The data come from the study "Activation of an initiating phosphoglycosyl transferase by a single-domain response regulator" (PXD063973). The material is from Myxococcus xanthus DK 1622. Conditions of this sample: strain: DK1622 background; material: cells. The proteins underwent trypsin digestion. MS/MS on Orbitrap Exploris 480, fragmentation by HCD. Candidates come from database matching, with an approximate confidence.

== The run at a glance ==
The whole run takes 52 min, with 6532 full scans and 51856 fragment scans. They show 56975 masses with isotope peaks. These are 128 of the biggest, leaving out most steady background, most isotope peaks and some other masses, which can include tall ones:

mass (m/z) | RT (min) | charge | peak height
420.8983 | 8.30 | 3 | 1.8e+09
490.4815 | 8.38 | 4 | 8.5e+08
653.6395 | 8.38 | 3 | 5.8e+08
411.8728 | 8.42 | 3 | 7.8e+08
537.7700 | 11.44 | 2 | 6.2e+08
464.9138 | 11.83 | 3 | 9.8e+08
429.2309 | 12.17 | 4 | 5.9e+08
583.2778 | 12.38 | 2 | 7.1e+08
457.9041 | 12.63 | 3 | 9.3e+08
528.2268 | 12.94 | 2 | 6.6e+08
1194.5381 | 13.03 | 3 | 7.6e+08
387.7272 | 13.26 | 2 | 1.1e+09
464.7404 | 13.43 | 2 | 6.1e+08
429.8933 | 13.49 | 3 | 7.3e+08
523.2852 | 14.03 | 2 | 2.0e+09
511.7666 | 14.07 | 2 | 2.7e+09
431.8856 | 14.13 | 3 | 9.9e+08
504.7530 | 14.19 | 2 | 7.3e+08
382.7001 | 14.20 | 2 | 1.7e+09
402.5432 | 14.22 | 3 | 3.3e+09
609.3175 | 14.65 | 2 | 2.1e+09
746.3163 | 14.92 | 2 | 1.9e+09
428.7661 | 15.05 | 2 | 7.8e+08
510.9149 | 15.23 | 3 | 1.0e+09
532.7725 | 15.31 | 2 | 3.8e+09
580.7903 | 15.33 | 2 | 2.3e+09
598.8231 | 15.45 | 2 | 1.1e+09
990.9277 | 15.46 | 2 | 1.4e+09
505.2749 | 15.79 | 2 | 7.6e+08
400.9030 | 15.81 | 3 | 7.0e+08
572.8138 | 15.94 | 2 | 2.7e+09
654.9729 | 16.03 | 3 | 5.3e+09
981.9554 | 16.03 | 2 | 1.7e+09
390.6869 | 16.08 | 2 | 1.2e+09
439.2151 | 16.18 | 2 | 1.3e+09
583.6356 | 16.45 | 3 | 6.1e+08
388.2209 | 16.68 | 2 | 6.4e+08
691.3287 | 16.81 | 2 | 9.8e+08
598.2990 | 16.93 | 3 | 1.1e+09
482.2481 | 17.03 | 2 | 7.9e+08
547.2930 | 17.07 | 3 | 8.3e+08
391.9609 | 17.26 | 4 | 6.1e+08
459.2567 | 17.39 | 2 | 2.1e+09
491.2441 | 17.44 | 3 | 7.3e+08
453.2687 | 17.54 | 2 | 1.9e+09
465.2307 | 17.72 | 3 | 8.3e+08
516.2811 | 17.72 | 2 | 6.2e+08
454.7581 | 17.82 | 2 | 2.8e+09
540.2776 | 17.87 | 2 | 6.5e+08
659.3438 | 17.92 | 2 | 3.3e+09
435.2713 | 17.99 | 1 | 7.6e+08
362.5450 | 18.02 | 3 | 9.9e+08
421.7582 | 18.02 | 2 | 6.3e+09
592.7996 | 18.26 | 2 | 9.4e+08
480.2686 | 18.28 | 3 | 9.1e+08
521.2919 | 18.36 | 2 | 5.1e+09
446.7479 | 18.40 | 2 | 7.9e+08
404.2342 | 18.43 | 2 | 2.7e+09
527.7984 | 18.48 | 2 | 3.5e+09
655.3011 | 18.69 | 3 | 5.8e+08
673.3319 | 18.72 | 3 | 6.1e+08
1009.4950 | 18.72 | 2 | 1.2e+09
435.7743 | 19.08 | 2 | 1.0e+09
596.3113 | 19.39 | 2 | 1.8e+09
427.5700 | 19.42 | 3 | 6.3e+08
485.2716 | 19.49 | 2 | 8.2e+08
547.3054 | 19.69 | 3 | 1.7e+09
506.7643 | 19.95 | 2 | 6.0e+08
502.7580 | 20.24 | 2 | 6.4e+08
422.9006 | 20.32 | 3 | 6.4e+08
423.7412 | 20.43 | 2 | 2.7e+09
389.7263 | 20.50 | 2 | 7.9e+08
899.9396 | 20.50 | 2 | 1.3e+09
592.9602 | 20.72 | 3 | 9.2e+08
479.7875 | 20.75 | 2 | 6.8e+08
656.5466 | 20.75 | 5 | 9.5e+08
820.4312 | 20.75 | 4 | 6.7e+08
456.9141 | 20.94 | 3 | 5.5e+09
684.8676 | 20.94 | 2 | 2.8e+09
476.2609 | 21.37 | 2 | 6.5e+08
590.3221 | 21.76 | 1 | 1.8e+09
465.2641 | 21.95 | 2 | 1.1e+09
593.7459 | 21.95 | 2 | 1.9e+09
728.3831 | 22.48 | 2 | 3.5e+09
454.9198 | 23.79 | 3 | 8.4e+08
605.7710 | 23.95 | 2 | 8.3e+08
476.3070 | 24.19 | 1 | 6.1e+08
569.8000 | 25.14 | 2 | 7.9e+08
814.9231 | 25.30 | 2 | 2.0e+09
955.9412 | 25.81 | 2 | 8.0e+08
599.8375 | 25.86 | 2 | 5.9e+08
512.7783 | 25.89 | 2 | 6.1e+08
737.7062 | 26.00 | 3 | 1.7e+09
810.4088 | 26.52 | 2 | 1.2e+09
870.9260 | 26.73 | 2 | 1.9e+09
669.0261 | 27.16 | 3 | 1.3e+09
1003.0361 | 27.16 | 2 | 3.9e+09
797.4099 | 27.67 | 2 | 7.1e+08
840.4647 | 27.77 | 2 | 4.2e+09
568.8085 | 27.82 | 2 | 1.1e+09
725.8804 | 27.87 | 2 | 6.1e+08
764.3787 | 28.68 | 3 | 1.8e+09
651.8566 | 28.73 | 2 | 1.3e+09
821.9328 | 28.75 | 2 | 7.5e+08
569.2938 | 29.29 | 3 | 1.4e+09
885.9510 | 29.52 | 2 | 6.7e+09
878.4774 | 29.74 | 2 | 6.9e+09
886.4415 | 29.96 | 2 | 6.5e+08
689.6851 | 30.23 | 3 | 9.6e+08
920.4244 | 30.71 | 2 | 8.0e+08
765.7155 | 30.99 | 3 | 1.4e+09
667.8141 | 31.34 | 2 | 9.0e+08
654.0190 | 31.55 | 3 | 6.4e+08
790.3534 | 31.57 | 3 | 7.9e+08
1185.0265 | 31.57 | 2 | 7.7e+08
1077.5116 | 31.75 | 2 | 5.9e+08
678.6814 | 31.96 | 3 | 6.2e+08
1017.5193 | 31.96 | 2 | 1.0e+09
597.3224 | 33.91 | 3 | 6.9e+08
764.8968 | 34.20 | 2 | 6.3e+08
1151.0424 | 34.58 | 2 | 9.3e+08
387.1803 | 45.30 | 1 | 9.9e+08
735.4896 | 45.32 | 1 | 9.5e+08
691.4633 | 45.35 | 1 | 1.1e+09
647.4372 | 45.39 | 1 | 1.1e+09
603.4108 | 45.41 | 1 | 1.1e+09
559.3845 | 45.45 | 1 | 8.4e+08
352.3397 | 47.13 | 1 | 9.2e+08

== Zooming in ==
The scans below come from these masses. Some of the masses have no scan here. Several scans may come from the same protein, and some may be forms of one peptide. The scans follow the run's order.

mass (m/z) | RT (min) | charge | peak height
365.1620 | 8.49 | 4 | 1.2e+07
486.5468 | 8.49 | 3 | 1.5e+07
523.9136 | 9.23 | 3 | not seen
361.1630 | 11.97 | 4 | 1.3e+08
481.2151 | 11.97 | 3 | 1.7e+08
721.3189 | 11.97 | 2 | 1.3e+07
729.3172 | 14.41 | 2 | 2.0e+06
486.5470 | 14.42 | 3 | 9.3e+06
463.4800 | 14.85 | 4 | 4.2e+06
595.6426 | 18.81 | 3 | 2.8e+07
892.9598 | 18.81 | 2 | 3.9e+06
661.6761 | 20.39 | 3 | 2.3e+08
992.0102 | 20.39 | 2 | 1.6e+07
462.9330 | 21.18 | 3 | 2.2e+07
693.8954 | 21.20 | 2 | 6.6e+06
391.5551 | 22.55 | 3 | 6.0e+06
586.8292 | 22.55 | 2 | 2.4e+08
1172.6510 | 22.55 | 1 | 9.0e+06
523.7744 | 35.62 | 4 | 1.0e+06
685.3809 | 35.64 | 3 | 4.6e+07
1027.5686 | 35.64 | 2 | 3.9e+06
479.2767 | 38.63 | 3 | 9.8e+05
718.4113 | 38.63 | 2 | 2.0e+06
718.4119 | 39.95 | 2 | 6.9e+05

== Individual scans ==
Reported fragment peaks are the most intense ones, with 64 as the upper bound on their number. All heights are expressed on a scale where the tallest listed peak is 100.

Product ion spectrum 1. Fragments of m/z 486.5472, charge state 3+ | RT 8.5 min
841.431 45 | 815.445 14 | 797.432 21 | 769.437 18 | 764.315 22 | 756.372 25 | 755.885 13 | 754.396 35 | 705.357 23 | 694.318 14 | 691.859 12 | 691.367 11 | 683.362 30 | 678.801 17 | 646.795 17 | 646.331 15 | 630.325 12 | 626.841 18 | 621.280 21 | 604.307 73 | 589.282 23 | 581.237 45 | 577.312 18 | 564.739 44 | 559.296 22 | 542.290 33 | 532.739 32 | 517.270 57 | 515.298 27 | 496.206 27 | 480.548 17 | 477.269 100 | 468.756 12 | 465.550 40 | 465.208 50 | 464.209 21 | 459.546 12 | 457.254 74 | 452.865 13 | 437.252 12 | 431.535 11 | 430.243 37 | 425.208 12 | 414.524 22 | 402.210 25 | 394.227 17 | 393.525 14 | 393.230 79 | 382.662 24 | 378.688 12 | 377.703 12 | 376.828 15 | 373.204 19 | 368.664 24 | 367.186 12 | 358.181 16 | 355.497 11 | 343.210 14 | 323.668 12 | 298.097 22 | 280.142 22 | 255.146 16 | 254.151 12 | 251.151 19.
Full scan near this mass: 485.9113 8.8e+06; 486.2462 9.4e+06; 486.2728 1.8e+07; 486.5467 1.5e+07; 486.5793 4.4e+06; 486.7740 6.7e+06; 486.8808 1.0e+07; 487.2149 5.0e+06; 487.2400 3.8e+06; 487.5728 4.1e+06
Proposed peptide: TDLHC(cam)HLDGSM(ox)R
Assignment confidence: highly likely, 90%
Source protein: adenosine deaminase (BHS09_07510, A0AAE6FXB9)
Peaks accounted for: 581.237 = y(5) | 694.318 = y(6) | 496.206 = y(8)^2 | 564.739 = y(9)^2 | 376.828 = y(9)^3 | 621.280 = y(10)^2 | 414.524 = y(10)^3 | 678.801 = y(11)^2 | 452.865 = y(11)^3 | 764.315 = b(6) | 382.662 = b(6)^2 | 402.210 = y(4)-64 | 630.325 = y(6)-64 | 464.209 = y(8)-64^2 | 532.739 = y(9)-64^2 | 589.282 = y(10)-64^2 | 646.795 = y(11)-64^2 | 480.548 = p-18^3
Further peaks fit a co-eluting peptide: HAALPSSSTSSSAPR [z=3] - 280.142 = b(3) | 343.210 = y(3) | 430.243 = y(4) | 517.270 = y(5) | 577.312 = b(6) | 604.307 = y(6) | 705.357 = y(7)

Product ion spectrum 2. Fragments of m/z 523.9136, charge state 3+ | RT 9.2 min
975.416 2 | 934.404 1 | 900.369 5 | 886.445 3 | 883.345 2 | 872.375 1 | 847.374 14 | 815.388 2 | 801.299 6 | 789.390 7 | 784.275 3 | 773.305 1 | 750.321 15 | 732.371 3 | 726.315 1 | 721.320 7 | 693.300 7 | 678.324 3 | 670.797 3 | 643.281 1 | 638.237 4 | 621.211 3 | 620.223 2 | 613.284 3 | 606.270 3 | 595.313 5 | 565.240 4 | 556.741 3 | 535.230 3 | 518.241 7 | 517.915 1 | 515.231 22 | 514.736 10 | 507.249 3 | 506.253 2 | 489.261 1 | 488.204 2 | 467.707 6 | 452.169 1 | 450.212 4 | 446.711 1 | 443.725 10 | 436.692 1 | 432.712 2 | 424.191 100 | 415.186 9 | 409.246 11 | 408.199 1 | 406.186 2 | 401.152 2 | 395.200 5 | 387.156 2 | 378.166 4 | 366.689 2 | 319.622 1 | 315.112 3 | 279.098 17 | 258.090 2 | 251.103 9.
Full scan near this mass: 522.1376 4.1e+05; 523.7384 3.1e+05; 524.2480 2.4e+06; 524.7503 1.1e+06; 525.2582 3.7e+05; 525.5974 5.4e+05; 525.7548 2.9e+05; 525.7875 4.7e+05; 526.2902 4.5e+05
Proposed peptide: KTDLHC(cam)HLDGSMR
Assignment confidence: highly likely, 90%
Source protein: adenosine deaminase (BHS09_07510, A0AAE6FXB9)
Peaks accounted for: 450.212 = y(4) | 565.240 = y(5) | 678.324 = y(6) | 815.388 = y(7) | 408.199 = y(7)^2 | 975.416 = y(8) | 488.204 = y(8)^2 | 556.741 = y(9)^2 | 613.284 = y(10)^2 | 670.797 = y(11)^2 | 721.320 = y(12)^2 | 595.313 = b(5) | 446.711 = b(7)^2 | 517.915 = p-18^3 | 518.241 = p-17^3

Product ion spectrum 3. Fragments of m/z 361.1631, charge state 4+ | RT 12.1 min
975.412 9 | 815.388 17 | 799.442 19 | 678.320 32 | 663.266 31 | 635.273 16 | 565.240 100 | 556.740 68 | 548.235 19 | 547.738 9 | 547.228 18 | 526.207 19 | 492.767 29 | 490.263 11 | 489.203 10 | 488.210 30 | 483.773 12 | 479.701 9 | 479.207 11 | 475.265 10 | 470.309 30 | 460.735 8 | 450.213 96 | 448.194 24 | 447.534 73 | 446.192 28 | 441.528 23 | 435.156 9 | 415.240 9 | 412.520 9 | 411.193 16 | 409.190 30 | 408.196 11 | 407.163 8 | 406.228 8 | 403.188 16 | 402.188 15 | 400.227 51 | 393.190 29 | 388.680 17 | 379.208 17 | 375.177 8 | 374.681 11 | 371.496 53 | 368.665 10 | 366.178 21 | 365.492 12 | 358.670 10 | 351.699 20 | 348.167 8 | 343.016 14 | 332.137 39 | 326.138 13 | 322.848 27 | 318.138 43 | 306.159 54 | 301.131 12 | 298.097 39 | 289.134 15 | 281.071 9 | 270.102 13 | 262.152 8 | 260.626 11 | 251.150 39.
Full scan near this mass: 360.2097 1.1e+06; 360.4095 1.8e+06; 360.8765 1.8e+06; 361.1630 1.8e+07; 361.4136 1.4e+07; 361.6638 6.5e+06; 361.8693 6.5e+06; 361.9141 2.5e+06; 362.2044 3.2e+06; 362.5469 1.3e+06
Against scan 1, this peptide measures about 16.00 Da lighter. Shifted by that mass, divided by the ion's charge: that scan's y(5) to 565.240, y(6) to 678.320, y(8)^2 to 488.210, y(9)^2 to 556.740, y(9)^3 to 371.496.
Proposed peptide: TDLHC(cam)HLDGSMR
Assignment confidence: almost certain, 99%
Source protein: adenosine deaminase (BHS09_07510, A0AAE6FXB9)
Peaks accounted for: 306.159 = y(2) | 393.190 = y(3) | 450.213 = y(4) | 565.240 = y(5) | 678.320 = y(6) | 815.388 = y(7) | 408.196 = y(7)^2 | 975.412 = y(8) | 488.210 = y(8)^2 | 556.740 = y(9)^2 | 371.496 = y(9)^3 | 409.190 = y(10)^3 | 447.534 = y(11)^3 | 289.134 = y(2)-17 | 375.177 = y(3)-18 | 547.228 = y(5)-18 | 479.207 = y(8)-18^2 | 479.701 = y(8)-17^2 | 547.738 = y(9)-18^2 | 251.150 = internal LH | 270.102 = internal HC(cam)-28 | 298.097 = internal HC(cam) | 366.178 = internal DLH | 435.156 = internal HC(cam)H | 526.207 = internal DLHC(cam)

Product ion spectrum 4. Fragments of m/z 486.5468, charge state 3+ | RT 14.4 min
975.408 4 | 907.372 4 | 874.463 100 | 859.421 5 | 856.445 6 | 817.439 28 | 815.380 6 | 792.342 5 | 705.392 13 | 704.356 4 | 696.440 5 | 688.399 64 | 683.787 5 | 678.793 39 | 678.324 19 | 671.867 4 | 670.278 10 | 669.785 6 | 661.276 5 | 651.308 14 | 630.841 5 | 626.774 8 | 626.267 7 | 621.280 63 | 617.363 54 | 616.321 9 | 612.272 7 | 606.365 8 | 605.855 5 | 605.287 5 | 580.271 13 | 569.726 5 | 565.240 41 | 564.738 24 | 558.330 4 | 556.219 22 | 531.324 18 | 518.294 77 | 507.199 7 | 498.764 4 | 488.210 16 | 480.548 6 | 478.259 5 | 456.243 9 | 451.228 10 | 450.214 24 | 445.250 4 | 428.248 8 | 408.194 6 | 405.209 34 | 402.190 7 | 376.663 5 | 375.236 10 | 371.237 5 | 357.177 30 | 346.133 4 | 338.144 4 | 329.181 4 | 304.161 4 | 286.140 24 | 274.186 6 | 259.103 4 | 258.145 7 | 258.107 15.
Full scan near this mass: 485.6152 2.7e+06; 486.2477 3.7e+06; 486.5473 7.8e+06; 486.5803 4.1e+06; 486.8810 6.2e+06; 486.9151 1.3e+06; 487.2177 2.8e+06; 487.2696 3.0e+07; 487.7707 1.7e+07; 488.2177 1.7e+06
The same precursor as scan 1, but 6 min later. A modification may sit on another residue here, which would move the fragments between the two sites. Recurring here: scan 1's y(9)^2, y(10)^2 and y(11)^2.
Proposed peptide: TDLH(ox)C(cam)HLDGSMR
Assignment confidence: highly likely, 90%
Source protein: adenosine deaminase (BHS09_07510, A0AAE6FXB9)
Peaks accounted for: 450.214 = y(4) | 565.240 = y(5) | 678.324 = y(6) | 815.380 = y(7) | 408.194 = y(7)^2 | 975.408 = y(8) | 488.210 = y(8)^2 | 564.738 = y(9)^2 | 621.280 = y(10)^2 | 678.793 = y(11)^2 | 556.219 = y(9)-17^2 | 612.272 = y(10)-18^2 | 669.785 = y(11)-18^2 | 670.278 = y(11)-17^2 | 480.548 = p-18^3 | 286.140 = internal LDG

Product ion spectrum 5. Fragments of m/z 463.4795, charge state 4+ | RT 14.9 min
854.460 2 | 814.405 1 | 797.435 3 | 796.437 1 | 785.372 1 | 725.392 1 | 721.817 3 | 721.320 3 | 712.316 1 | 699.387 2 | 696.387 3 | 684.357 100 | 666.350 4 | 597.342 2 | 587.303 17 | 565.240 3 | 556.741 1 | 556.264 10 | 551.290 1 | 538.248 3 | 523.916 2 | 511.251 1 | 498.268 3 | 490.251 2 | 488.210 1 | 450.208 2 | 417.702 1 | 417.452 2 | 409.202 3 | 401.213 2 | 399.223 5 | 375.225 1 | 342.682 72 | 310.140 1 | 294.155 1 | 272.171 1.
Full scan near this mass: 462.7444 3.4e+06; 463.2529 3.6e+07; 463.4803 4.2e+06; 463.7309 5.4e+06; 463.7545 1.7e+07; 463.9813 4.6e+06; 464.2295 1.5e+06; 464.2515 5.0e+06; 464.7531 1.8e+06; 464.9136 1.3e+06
Against scan 2, this peptide measures about 281.17 Da heavier. Shared peaks include scan 2's y(5), y(8)^2, y(9)^2 and y(12)^2.
Proposed peptide: ALPKTDLHC(cam)HLDGSMR
Assignment confidence: almost certain, 99%
Source protein: adenosine deaminase (BHS09_07510, A0AAE6FXB9)
Peaks accounted for: 565.240 = y(5) | 488.210 = y(8)^2 | 556.741 = y(9)^2 | 721.320 = y(12)^2 | 785.372 = y(13)^2 | 523.916 = y(13)^3 | 556.264 = y(14)^3 | 417.452 = y(14)^4 | 712.316 = y(12)-18^2 | 417.702 = y(14)^4 13C | 721.817 = y(12)^2 13C
Further peaks fit a co-eluting peptide: AGLPPDVEK [z=2] - 375.225 = y(3) | 490.251 = y(4) | 587.303 = y(5) | 684.357 = y(6) | 854.460 = y(8)

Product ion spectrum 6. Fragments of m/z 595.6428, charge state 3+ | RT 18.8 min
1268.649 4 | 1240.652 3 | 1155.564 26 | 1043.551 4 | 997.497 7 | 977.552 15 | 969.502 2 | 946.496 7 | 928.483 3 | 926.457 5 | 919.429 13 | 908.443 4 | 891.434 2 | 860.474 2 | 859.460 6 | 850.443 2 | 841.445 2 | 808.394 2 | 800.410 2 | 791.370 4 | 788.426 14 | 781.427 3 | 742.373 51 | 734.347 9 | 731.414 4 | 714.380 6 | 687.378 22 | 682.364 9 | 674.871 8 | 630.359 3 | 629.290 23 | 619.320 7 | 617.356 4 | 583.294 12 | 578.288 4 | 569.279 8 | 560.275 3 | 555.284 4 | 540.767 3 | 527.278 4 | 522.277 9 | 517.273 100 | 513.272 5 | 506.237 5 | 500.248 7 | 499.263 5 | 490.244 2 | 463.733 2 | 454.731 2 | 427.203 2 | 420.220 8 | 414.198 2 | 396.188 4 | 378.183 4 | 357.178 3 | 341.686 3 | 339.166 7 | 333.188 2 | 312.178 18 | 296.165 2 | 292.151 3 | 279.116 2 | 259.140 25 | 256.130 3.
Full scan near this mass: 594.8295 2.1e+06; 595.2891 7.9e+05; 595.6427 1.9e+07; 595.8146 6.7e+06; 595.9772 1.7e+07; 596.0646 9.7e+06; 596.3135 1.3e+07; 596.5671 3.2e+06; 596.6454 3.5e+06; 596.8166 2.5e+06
Proposed peptide: IRDDEIPSATGIPSSAR
Assignment confidence: almost certain, 99%
Source protein: adenosine deaminase (BHS09_07510, A0AAE6FXB9)
Peaks accounted for: 333.188 = y(3) | 420.220 = y(4) | 517.273 = y(5) | 259.140 = y(5)^2 | 630.359 = y(6) | 687.378 = y(7) | 788.426 = y(8) | 859.460 = y(9) | 946.496 = y(10) | 1043.551 = y(11) | 522.277 = y(11)^2 | 500.248 = b(4) | 629.290 = b(5) | 742.373 = b(6) | 926.457 = b(8) | 463.733 = b(8)^2 | 997.497 = b(9) | 1155.564 = b(11) | 578.288 = b(11)^2 | 1268.649 = b(12) | 499.263 = y(5)-18 | 841.445 = y(9)-18 | 928.483 = y(10)-18 | 513.272 = y(11)-18^2 | 908.443 = b(8)-18 | 454.731 = b(8)-18^2 | 490.244 = b(9)-18^2 | 540.767 = b(10)-18^2 | 569.279 = b(11)-18^2 | 714.380 = a(6) | 969.502 = a(9) | 1240.652 = a(12) | 256.130 = internal PSA | 357.178 = internal PSAT | 414.198 = internal PSATG

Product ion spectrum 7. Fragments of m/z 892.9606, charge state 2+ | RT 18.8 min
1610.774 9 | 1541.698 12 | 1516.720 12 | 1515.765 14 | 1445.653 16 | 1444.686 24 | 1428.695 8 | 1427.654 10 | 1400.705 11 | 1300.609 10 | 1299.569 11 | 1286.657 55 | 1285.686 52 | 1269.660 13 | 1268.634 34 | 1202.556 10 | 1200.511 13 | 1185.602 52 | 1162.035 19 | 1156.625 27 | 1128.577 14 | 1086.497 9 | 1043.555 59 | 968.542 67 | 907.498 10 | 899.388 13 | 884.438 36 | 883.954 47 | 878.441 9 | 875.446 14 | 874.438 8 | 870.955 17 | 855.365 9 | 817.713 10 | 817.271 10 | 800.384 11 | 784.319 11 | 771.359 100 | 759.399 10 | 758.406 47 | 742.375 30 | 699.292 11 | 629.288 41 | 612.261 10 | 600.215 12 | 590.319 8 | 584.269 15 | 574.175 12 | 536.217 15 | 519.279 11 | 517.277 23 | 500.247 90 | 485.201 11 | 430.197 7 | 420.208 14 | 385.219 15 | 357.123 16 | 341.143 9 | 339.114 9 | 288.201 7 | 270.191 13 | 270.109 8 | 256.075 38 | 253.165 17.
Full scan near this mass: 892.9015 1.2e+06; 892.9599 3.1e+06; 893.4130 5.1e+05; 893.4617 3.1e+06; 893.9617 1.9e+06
Same neutral mass as scan 6, at another charge and at about the same time. The peaks in common include scan 6's b(4), b(5), b(6), b(12), y(5) and y(11).
Proposed peptide: IRDDEIPSATGIPSSAR
Assignment confidence: highly likely, 90%
Source protein: adenosine deaminase (BHS09_07510, A0AAE6FXB9)
Peaks accounted for: 517.277 = y(5) | 1043.555 = y(11) | 1156.625 = y(12) | 1285.686 = y(13) | 1400.705 = y(14) | 270.191 = b(2) | 385.219 = b(3) | 500.247 = b(4) | 629.288 = b(5) | 742.375 = b(6) | 1268.634 = b(12) | 1610.774 = b(16) | 253.165 = b(2)-17 | 612.261 = b(5)-17 | 883.954 = p-18^2 | 884.438 = p-17^2

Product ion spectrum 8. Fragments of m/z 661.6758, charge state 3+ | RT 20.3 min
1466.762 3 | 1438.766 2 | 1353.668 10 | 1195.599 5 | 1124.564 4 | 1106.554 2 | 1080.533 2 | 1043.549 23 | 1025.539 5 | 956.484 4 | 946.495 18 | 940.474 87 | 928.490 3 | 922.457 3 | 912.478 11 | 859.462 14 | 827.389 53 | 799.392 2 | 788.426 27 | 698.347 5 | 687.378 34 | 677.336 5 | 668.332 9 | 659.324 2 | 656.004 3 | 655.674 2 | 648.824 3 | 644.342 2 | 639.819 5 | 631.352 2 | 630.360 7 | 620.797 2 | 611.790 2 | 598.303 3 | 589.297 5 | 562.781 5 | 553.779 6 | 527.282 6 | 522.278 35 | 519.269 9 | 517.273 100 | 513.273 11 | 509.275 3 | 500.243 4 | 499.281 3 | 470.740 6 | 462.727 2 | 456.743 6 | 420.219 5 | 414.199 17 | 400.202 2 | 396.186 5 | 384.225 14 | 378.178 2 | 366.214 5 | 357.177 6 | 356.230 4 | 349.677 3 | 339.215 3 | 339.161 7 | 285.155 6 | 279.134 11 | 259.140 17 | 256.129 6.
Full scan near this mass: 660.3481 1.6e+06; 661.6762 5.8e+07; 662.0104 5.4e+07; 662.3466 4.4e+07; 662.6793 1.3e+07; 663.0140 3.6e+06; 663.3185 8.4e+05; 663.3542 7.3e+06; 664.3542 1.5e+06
Compared with scan 7, this peptide measures about 198.10 Da heavier. Shared peaks include that scan's y(5) and y(11). Moved by the same mass: that scan's b(4) to 698.347 (b(6) here), b(5) to 827.389 (b(7) here), b(6) to 940.474 (b(8) here), b(12) to 1466.762 (b(14) here).
Proposed peptide: PTIRDDEIPSATGIPSSAR
Assignment confidence: almost certain, 99%
Source protein: adenosine deaminase (BHS09_07510, A0AAE6FXB9)
Peaks accounted for: 420.219 = y(4) | 517.273 = y(5) | 259.140 = y(5)^2 | 630.360 = y(6) | 687.378 = y(7) | 788.426 = y(8) | 859.462 = y(9) | 946.495 = y(10) | 1043.549 = y(11) | 522.278 = y(11)^2 | 698.347 = b(6) | 349.677 = b(6)^2 | 827.389 = b(7) | 414.199 = b(7)^2 | 940.474 = b(8) | 470.740 = b(8)^2 | 519.269 = b(9)^2 | 1124.564 = b(10) | 562.781 = b(10)^2 | 1195.599 = b(11) | 598.303 = b(11)^2 | 648.824 = b(12)^2 | 1353.668 = b(13) | 677.336 = b(13)^2 | 1466.762 = b(14) | 500.243 = y(5)-17 | 928.490 = y(10)-18 | 1025.539 = y(11)-18 | 513.273 = y(11)-18^2 | 922.457 = b(8)-18 | 1106.554 = b(10)-18 | 553.779 = b(10)-18^2 | 589.297 = b(11)-18^2 | 639.819 = b(12)-18^2 | 668.332 = b(13)-18^2 | 799.392 = a(7) | 912.478 = a(8) | 655.674 = p-18^3 | 656.004 = p-17^3 | 256.129 = internal PSA | 357.177 = internal PSAT | 527.282 = internal PSATGI

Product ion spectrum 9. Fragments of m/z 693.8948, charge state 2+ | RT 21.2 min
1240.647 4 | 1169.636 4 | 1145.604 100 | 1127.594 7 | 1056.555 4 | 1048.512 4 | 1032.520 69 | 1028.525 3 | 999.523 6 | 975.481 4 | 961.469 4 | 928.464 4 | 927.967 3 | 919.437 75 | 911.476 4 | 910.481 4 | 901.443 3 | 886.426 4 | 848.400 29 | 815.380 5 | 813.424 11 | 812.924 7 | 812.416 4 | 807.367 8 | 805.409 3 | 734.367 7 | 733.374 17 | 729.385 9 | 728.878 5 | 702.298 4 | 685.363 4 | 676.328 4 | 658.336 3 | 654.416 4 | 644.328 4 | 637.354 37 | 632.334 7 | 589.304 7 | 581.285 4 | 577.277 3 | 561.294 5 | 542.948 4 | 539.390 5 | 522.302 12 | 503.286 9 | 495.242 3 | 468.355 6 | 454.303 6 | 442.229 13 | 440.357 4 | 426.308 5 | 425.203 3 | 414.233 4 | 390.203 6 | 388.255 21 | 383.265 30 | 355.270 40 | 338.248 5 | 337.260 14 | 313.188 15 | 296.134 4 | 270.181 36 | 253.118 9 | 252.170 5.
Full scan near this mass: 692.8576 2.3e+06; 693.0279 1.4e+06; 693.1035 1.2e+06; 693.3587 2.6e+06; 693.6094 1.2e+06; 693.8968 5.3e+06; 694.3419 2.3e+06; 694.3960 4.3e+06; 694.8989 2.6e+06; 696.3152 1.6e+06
Proposed peptide: IKLLADTEDGLAK
Assignment confidence: almost certain, 99%
Source protein: adenosine deaminase (BHS09_07510, A0AAE6FXB9)
Peaks accounted for: 388.255 = y(4) | 503.286 = y(5) | 733.374 = y(7) | 848.400 = y(8) | 919.437 = y(9) | 1032.520 = y(10) | 1145.604 = y(11) | 637.354 = y(12)^2 | 355.270 = b(3) | 468.355 = b(4) | 539.390 = b(5) | 654.416 = b(6) | 999.523 = b(9) | 1056.555 = b(10) | 1169.636 = b(11) | 1127.594 = y(11)-18 | 337.260 = b(3)-18 | 338.248 = b(3)-17 | 440.357 = a(4) | 426.308 = internal KLLA

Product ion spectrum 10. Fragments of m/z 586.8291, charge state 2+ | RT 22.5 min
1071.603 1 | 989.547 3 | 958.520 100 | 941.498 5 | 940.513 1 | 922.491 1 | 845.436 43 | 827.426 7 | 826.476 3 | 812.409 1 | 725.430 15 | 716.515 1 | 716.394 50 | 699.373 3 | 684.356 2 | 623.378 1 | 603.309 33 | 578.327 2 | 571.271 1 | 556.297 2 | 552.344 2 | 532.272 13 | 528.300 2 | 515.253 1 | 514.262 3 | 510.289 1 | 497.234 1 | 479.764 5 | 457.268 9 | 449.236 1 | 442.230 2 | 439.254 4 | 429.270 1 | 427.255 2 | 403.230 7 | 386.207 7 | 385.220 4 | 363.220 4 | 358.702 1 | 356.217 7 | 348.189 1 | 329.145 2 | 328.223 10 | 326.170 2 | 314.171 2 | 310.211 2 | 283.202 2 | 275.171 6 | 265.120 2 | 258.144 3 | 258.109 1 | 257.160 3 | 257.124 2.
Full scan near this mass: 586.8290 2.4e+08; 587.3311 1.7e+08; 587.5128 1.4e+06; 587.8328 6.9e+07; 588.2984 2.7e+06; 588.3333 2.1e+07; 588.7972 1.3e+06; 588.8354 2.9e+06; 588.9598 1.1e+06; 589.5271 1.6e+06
Proposed peptide: TILELAEQQK
Assignment confidence: almost certain, 99%
Source protein: adenosine deaminase (BHS09_07510, A0AAE6FXB9)
Peaks accounted for: 275.171 = y(2) | 403.230 = y(3) | 532.272 = y(4) | 603.309 = y(5) | 716.394 = y(6) | 358.702 = y(6)^2 | 845.436 = y(7) | 958.520 = y(8) | 479.764 = y(8)^2 | 1071.603 = y(9) | 328.223 = b(3) | 457.268 = b(4) | 257.160 = y(2)-18 | 258.144 = y(2)-17 | 385.220 = y(3)-18 | 386.207 = y(3)-17 | 514.262 = y(4)-18 | 699.373 = y(6)-17 | 827.426 = y(7)-18 | 940.513 = y(8)-18 | 941.498 = y(8)-17 | 310.211 = b(3)-18 | 439.254 = b(4)-18 | 552.344 = b(5)-18 | 623.378 = b(6)-18 | 429.270 = a(4) | 257.124 = internal QQ | 258.109 = internal EQ | 314.171 = internal ELA | 329.145 = internal AEQ | 356.217 = internal ILE | 427.255 = internal LELA | 442.230 = internal LAEQ

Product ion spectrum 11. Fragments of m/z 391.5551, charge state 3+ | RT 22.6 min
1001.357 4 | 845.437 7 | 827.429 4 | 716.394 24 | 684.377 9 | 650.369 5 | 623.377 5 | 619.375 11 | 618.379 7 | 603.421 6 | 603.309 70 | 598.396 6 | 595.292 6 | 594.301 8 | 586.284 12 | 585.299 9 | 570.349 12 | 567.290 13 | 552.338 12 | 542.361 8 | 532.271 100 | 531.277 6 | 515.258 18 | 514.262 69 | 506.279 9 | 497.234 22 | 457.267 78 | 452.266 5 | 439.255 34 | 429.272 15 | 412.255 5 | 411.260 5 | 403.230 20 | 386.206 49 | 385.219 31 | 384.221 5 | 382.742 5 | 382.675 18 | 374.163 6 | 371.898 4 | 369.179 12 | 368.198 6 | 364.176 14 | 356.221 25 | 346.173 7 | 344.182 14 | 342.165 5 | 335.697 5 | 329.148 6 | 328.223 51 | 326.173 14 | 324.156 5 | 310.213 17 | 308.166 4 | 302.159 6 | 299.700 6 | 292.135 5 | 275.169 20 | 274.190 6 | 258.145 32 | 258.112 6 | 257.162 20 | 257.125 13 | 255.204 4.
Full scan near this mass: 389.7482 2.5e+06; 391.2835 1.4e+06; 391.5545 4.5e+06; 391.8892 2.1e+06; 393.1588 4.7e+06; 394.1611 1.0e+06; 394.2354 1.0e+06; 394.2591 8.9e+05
Same neutral mass as scan 10, at another charge and at about the same time. The peaks in common include scan 10's b(3), b(4), y(2), y(3), y(4), y(5), y(6) and y(7).
Proposed peptide: TILELAEQQK
Assignment confidence: almost certain, 99%
Source protein: adenosine deaminase (BHS09_07510, A0AAE6FXB9)
Peaks accounted for: 275.169 = y(2) | 403.230 = y(3) | 532.271 = y(4) | 603.309 = y(5) | 302.159 = y(5)^2 | 716.394 = y(6) | 845.437 = y(7) | 328.223 = b(3) | 457.267 = b(4) | 570.349 = b(5) | 257.162 = y(2)-18 | 258.145 = y(2)-17 | 385.219 = y(3)-18 | 386.206 = y(3)-17 | 514.262 = y(4)-18 | 585.299 = y(5)-18 | 586.284 = y(5)-17 | 827.429 = y(7)-18 | 310.213 = b(3)-18 | 439.255 = b(4)-18 | 552.338 = b(5)-18 | 623.377 = b(6)-18 | 429.272 = a(4) | 257.125 = internal QQ | 329.148 = internal AEQ | 356.221 = internal ILE

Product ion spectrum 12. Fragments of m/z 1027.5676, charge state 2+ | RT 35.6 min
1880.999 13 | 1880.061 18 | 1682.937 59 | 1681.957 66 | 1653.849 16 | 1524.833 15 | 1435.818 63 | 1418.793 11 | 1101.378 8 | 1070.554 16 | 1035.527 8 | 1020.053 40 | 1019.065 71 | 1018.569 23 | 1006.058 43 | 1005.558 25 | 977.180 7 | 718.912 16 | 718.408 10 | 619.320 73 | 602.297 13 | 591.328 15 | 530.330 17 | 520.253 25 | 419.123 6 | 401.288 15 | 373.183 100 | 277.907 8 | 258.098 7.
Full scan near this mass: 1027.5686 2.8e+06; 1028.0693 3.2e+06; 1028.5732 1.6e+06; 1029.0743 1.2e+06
Proposed peptide: RTDFVPPPTLAVTEELLR
Assignment confidence: highly likely, 90%
Source protein: adenosine deaminase (BHS09_07510, A0AAE6FXB9)
Peaks accounted for: 401.288 = y(3) | 530.330 = y(4) | 1435.818 = y(13) | 718.408 = y(13)^2 | 1681.957 = y(15) | 373.183 = b(3) | 520.253 = b(4) | 619.320 = b(5) | 1653.849 = b(15) | 1418.793 = y(13)-17 | 1880.999 = y(17)-17 | 602.297 = b(5)-17 | 591.328 = a(5) | 1018.569 = p-18^2 | 1019.065 = p-17^2 | 718.912 = y(13)^2 13C

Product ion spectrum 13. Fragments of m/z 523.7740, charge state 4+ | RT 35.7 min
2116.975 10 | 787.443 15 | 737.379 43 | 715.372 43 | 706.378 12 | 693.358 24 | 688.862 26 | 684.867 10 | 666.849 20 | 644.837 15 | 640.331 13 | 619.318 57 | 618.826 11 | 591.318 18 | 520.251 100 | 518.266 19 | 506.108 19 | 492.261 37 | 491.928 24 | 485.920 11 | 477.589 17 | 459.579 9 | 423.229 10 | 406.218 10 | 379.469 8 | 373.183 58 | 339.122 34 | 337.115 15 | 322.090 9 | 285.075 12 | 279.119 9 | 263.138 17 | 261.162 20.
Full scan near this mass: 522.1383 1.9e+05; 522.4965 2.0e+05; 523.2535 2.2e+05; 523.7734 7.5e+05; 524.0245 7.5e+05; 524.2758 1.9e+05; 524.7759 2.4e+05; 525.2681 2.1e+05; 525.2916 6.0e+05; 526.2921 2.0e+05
Proposed peptide: RTDFVPPPTLAVTEELLR, carrying a calcium ion in place of two protons (+37.947 Da) at an undetermined site
Assignment confidence: about even, 40%
Other contenders: none of these, about even, 60%
Source protein: adenosine deaminase (BHS09_07510, A0AAE6FXB9), if the peptide is right
Peaks accounted for: 640.331 = y(11)^2 | 688.862 = y(12)^2 | 737.379 = y(13)^2 | 373.183 = b(3) | 520.251 = b(4) | 619.318 = b(5)

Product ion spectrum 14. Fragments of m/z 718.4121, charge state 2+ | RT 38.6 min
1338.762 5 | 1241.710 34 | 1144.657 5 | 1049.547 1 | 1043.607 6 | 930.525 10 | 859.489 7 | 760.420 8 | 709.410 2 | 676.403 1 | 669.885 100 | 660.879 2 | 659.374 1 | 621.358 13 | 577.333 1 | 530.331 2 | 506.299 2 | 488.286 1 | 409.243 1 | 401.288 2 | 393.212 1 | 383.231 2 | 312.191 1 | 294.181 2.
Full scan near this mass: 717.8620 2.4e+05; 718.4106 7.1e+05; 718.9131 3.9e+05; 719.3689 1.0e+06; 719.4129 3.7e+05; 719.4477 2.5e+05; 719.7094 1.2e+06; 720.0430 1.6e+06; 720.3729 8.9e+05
Proposed peptide: PPPTLAVTEELLR
Assignment confidence: almost certain, 99%
Source protein: adenosine deaminase (BHS09_07510, A0AAE6FXB9)
Peaks accounted for: 401.288 = y(3) | 530.331 = y(4) | 659.374 = y(5) | 760.420 = y(6) | 859.489 = y(7) | 930.525 = y(8) | 1043.607 = y(9) | 1144.657 = y(10) | 1241.710 = y(11) | 621.358 = y(11)^2 | 1338.762 = y(12) | 669.885 = y(12)^2 | 393.212 = b(4) | 506.299 = b(5) | 577.333 = b(6) | 676.403 = b(7) | 660.879 = y(12)-18^2 | 488.286 = b(5)-18 | 709.410 = p-18^2 | 294.181 = internal PTL-18 | 312.191 = internal PTL | 383.231 = internal PTLA | 409.243 = internal PPTL

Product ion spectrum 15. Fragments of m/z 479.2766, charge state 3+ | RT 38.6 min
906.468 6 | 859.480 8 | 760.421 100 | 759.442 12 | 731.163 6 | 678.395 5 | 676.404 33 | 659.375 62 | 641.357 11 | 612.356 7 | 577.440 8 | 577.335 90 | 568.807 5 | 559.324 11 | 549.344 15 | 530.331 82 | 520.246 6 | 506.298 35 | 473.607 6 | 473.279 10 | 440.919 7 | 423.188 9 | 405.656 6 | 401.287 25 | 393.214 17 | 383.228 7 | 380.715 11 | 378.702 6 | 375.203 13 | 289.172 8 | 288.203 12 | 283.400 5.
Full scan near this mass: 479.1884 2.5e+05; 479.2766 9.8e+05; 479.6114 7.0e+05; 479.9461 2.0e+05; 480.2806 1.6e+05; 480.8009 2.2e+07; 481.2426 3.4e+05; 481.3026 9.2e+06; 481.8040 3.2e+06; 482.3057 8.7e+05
Same neutral mass as scan 14, in a different charge state and at about the same time. The peaks in common include that scan's b(4), b(5), b(6), b(7), y(3), y(4), y(5) and y(6).
Proposed peptide: PPPTLAVTEELLR
Assignment confidence: almost certain, 99%
Source protein: adenosine deaminase (BHS09_07510, A0AAE6FXB9)
Peaks accounted for: 288.203 = y(2) | 401.287 = y(3) | 530.331 = y(4) | 659.375 = y(5) | 760.421 = y(6) | 380.715 = y(6)^2 | 393.214 = b(4) | 506.298 = b(5) | 577.335 = b(6) | 676.404 = b(7) | 641.357 = y(5)-18 | 612.356 = y(11)-18^2 | 375.203 = b(4)-18 | 559.324 = b(6)-18 | 759.442 = b(8)-18 | 549.344 = a(6) | 383.228 = internal PTLA

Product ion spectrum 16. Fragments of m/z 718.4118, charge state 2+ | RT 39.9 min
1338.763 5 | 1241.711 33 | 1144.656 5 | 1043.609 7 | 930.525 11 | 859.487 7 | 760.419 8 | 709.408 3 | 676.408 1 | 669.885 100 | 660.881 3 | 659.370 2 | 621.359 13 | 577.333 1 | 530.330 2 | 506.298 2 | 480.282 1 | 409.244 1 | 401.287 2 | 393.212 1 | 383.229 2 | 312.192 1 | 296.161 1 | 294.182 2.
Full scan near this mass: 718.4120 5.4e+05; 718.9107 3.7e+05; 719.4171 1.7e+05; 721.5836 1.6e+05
The same precursor as scan 14. Shared peaks include scan 14's y(7), y(8), y(9), y(10), y(11), y(11)^2, y(12) and y(12)^2.
Proposed peptide: PPPTLAVTEELLR
Assignment confidence: almost certain, 99%
Source protein: adenosine deaminase (BHS09_07510, A0AAE6FXB9)
Peaks accounted for: 401.287 = y(3) | 530.330 = y(4) | 659.370 = y(5) | 760.419 = y(6) | 859.487 = y(7) | 930.525 = y(8) | 1043.609 = y(9) | 1144.656 = y(10) | 1241.711 = y(11) | 621.359 = y(11)^2 | 1338.763 = y(12) | 669.885 = y(12)^2 | 393.212 = b(4) | 506.298 = b(5) | 577.333 = b(6) | 676.408 = b(7) | 660.881 = y(12)-18^2 | 709.408 = p-18^2 | 294.182 = internal PTL-18 | 296.161 = internal PPT | 312.192 = internal PTL | 383.229 = internal PTLA | 409.244 = internal PPTL | 480.282 = internal PPTLA

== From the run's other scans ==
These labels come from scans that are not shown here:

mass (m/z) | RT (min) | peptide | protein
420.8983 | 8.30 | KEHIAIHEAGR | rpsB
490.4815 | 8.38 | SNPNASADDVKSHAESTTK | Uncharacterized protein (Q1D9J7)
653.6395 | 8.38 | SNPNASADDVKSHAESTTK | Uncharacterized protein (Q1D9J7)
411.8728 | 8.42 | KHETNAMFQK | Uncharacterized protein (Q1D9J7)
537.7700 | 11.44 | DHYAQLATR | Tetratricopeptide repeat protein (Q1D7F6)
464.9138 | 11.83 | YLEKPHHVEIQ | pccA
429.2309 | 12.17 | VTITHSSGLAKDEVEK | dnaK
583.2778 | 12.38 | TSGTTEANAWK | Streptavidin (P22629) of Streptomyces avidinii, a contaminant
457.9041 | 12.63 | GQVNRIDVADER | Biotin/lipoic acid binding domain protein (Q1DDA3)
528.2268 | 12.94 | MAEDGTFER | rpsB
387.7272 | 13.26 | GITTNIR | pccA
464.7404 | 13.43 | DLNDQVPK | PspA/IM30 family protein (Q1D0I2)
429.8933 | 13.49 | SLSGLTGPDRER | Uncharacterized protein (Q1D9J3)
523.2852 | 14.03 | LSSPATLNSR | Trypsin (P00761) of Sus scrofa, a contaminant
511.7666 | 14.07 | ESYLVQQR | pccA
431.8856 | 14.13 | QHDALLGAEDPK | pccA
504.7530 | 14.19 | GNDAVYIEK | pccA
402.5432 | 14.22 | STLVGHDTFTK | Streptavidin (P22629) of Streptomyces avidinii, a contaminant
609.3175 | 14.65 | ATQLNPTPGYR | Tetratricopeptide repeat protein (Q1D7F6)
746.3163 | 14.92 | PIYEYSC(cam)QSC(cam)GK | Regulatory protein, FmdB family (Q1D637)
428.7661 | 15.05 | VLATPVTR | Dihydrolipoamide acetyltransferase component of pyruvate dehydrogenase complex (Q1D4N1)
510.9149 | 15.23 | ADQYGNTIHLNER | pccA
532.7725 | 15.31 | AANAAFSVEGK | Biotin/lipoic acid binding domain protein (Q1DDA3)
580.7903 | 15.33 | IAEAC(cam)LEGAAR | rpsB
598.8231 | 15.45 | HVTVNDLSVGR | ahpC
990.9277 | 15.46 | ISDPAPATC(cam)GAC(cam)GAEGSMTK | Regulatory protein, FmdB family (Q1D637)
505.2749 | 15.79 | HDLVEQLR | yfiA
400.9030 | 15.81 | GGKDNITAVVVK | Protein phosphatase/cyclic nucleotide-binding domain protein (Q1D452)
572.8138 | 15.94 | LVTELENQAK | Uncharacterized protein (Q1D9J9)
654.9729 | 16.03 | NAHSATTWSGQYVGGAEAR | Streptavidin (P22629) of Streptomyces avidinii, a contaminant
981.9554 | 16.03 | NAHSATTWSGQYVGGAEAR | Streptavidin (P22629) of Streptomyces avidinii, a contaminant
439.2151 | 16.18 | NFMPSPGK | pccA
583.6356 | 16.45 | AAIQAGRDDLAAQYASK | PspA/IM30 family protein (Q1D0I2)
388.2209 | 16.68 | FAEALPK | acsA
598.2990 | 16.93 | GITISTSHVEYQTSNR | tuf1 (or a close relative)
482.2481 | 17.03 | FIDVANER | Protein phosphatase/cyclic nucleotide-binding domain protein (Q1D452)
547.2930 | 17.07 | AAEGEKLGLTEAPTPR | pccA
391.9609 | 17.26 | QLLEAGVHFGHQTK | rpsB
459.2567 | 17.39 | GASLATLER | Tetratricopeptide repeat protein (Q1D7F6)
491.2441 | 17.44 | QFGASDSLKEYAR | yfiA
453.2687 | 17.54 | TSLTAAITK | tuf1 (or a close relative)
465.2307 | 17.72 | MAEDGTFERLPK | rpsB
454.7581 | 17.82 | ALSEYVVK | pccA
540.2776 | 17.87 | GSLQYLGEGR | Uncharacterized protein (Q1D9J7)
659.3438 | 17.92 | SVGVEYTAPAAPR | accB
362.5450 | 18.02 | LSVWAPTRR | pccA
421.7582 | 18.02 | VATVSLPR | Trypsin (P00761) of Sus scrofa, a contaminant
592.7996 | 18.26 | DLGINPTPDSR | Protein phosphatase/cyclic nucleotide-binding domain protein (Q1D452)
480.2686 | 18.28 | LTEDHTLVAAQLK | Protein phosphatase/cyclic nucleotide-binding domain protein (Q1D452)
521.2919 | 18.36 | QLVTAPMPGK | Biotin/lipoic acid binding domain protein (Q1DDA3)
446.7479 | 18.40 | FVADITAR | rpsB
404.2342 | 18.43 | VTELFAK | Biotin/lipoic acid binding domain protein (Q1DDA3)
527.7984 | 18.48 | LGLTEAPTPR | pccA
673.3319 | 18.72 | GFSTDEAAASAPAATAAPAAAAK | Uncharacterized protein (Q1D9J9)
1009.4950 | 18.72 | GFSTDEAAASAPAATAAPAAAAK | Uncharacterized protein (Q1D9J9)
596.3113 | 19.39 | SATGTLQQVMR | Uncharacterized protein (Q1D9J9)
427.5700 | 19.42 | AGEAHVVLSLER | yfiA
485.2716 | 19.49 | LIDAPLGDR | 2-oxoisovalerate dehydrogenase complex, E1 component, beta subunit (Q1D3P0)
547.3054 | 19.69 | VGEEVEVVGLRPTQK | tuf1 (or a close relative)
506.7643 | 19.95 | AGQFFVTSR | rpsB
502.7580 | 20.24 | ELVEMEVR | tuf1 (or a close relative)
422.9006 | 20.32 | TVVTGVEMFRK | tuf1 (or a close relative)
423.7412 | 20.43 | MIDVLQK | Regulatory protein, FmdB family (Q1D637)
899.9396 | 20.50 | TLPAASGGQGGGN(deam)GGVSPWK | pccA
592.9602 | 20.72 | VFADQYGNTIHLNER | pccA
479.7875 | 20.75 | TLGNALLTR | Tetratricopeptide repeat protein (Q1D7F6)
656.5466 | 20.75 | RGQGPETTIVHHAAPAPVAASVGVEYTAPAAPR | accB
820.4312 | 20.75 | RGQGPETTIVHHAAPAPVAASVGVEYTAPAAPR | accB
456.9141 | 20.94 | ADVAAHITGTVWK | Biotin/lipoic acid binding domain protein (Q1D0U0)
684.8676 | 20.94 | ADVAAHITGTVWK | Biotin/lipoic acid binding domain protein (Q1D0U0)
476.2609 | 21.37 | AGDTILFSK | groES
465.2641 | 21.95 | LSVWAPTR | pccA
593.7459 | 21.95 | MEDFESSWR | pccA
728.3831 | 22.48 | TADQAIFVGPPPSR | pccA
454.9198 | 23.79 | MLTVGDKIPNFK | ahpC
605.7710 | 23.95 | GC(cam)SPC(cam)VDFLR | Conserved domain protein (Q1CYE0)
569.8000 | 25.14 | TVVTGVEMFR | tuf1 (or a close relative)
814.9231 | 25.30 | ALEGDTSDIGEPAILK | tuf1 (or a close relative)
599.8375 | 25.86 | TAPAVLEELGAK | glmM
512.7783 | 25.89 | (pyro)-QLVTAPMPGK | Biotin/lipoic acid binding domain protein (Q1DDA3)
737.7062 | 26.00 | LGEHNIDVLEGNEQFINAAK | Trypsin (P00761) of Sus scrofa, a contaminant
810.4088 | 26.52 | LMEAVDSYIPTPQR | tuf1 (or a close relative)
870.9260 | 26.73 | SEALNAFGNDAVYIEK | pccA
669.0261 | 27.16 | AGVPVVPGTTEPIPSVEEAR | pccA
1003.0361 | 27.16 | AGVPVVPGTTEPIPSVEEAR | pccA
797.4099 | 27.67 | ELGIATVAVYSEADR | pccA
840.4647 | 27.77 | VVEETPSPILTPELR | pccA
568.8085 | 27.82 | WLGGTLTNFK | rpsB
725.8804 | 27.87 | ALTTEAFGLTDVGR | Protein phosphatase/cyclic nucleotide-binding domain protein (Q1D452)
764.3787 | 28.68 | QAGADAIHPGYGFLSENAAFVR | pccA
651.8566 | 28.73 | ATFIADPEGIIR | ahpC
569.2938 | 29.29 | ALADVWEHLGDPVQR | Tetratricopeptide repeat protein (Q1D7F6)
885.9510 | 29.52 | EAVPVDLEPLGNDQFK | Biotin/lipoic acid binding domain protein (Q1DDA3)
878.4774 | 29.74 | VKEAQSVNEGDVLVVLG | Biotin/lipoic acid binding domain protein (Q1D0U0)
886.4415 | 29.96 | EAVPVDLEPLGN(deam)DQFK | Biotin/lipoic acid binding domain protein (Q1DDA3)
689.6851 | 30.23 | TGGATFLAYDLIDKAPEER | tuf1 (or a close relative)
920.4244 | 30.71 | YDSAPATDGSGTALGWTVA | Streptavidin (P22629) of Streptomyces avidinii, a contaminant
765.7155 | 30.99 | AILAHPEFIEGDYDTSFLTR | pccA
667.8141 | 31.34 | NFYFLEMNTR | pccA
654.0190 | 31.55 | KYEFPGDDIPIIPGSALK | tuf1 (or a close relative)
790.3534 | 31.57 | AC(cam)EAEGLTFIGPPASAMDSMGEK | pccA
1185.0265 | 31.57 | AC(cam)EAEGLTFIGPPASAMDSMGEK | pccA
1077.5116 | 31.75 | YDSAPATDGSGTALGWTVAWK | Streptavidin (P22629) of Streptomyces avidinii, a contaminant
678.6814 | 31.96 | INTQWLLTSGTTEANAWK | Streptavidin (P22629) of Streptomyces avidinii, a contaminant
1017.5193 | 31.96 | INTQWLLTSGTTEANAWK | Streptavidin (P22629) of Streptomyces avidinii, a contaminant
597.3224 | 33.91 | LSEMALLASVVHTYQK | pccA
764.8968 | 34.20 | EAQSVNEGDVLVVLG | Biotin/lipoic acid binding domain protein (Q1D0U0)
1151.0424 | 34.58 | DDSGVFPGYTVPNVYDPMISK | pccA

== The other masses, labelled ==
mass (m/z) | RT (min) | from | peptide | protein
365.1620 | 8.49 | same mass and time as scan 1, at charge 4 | TDLHC(cam)HLDGSM(ox)R | adenosine deaminase (A0AAE6FXB9)
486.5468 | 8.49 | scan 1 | TDLHC(cam)HLDGSM(ox)R | adenosine deaminase (A0AAE6FXB9)
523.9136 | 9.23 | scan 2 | KTDLHC(cam)HLDGSMR | adenosine deaminase (A0AAE6FXB9)
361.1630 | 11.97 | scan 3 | TDLHC(cam)HLDGSMR | adenosine deaminase (A0AAE6FXB9)
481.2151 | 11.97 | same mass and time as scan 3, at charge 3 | TDLHC(cam)HLDGSMR | adenosine deaminase (A0AAE6FXB9)
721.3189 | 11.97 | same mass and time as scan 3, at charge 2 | TDLHC(cam)HLDGSMR | adenosine deaminase (A0AAE6FXB9)
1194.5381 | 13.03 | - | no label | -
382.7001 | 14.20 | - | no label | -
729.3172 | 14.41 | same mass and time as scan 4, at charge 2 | TDLH(ox)C(cam)HLDGSMR | adenosine deaminase (A0AAE6FXB9)
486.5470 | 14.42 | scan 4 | TDLH(ox)C(cam)HLDGSMR | adenosine deaminase (A0AAE6FXB9)
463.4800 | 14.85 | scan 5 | ALPKTDLHC(cam)HLDGSMR | adenosine deaminase (A0AAE6FXB9)
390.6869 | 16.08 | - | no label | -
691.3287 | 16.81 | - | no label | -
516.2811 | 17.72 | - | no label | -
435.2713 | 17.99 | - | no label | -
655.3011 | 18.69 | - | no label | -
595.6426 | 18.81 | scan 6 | IRDDEIPSATGIPSSAR | adenosine deaminase (A0AAE6FXB9)
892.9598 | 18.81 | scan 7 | IRDDEIPSATGIPSSAR | adenosine deaminase (A0AAE6FXB9)
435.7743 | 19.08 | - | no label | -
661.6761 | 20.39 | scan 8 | PTIRDDEIPSATGIPSSAR | adenosine deaminase (A0AAE6FXB9)
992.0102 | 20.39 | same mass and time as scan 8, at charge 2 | PTIRDDEIPSATGIPSSAR | adenosine deaminase (A0AAE6FXB9)
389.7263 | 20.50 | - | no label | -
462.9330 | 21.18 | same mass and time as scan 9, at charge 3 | IKLLADTEDGLAK | adenosine deaminase (A0AAE6FXB9)
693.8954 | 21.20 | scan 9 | IKLLADTEDGLAK | adenosine deaminase (A0AAE6FXB9)
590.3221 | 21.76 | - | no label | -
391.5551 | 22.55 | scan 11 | TILELAEQQK | adenosine deaminase (A0AAE6FXB9)
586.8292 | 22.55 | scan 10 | TILELAEQQK | adenosine deaminase (A0AAE6FXB9)
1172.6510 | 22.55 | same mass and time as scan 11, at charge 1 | TILELAEQQK | adenosine deaminase (A0AAE6FXB9)
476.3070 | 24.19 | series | probably an ethoxylated polymer, in a series 44.026 Da apart in neutral mass | -
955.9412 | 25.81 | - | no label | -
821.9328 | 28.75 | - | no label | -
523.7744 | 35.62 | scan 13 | RTDFVPPPTLAVTEELLR with a calcium ion in place of two protons (+37.947 Da); the site is not settled (only a guess) | adenosine deaminase (A0AAE6FXB9), if the peptide is right
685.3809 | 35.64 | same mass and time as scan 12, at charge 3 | RTDFVPPPTLAVTEELLR | adenosine deaminase (A0AAE6FXB9)
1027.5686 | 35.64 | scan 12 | RTDFVPPPTLAVTEELLR | adenosine deaminase (A0AAE6FXB9)
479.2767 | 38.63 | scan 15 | PPPTLAVTEELLR | adenosine deaminase (A0AAE6FXB9)
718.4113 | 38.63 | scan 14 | PPPTLAVTEELLR | adenosine deaminase (A0AAE6FXB9)
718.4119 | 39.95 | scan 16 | PPPTLAVTEELLR | adenosine deaminase (A0AAE6FXB9)
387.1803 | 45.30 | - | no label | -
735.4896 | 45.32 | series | probably an ethoxylated polymer, in a series 44.026 Da apart in neutral mass | -
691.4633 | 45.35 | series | probably an ethoxylated polymer, in a series 44.026 Da apart in neutral mass | -
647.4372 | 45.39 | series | probably an ethoxylated polymer, in a series 44.026 Da apart in neutral mass | -
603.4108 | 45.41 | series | probably an ethoxylated polymer, in a series 44.026 Da apart in neutral mass | -
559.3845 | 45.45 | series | probably an ethoxylated polymer, in a series 44.026 Da apart in neutral mass | -
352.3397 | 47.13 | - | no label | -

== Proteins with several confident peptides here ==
- Scans 1, 2, 3, 4, 5, 6, 7, 8, 9, 10, 11, 12, 14, 15 and 16: 9 peptides of adenosine deaminase (BHS09_07510, A0AAE6FXB9). These scans cover residues 2-54 and 57-79 of its 386 residues. Scan 13 may belong here too.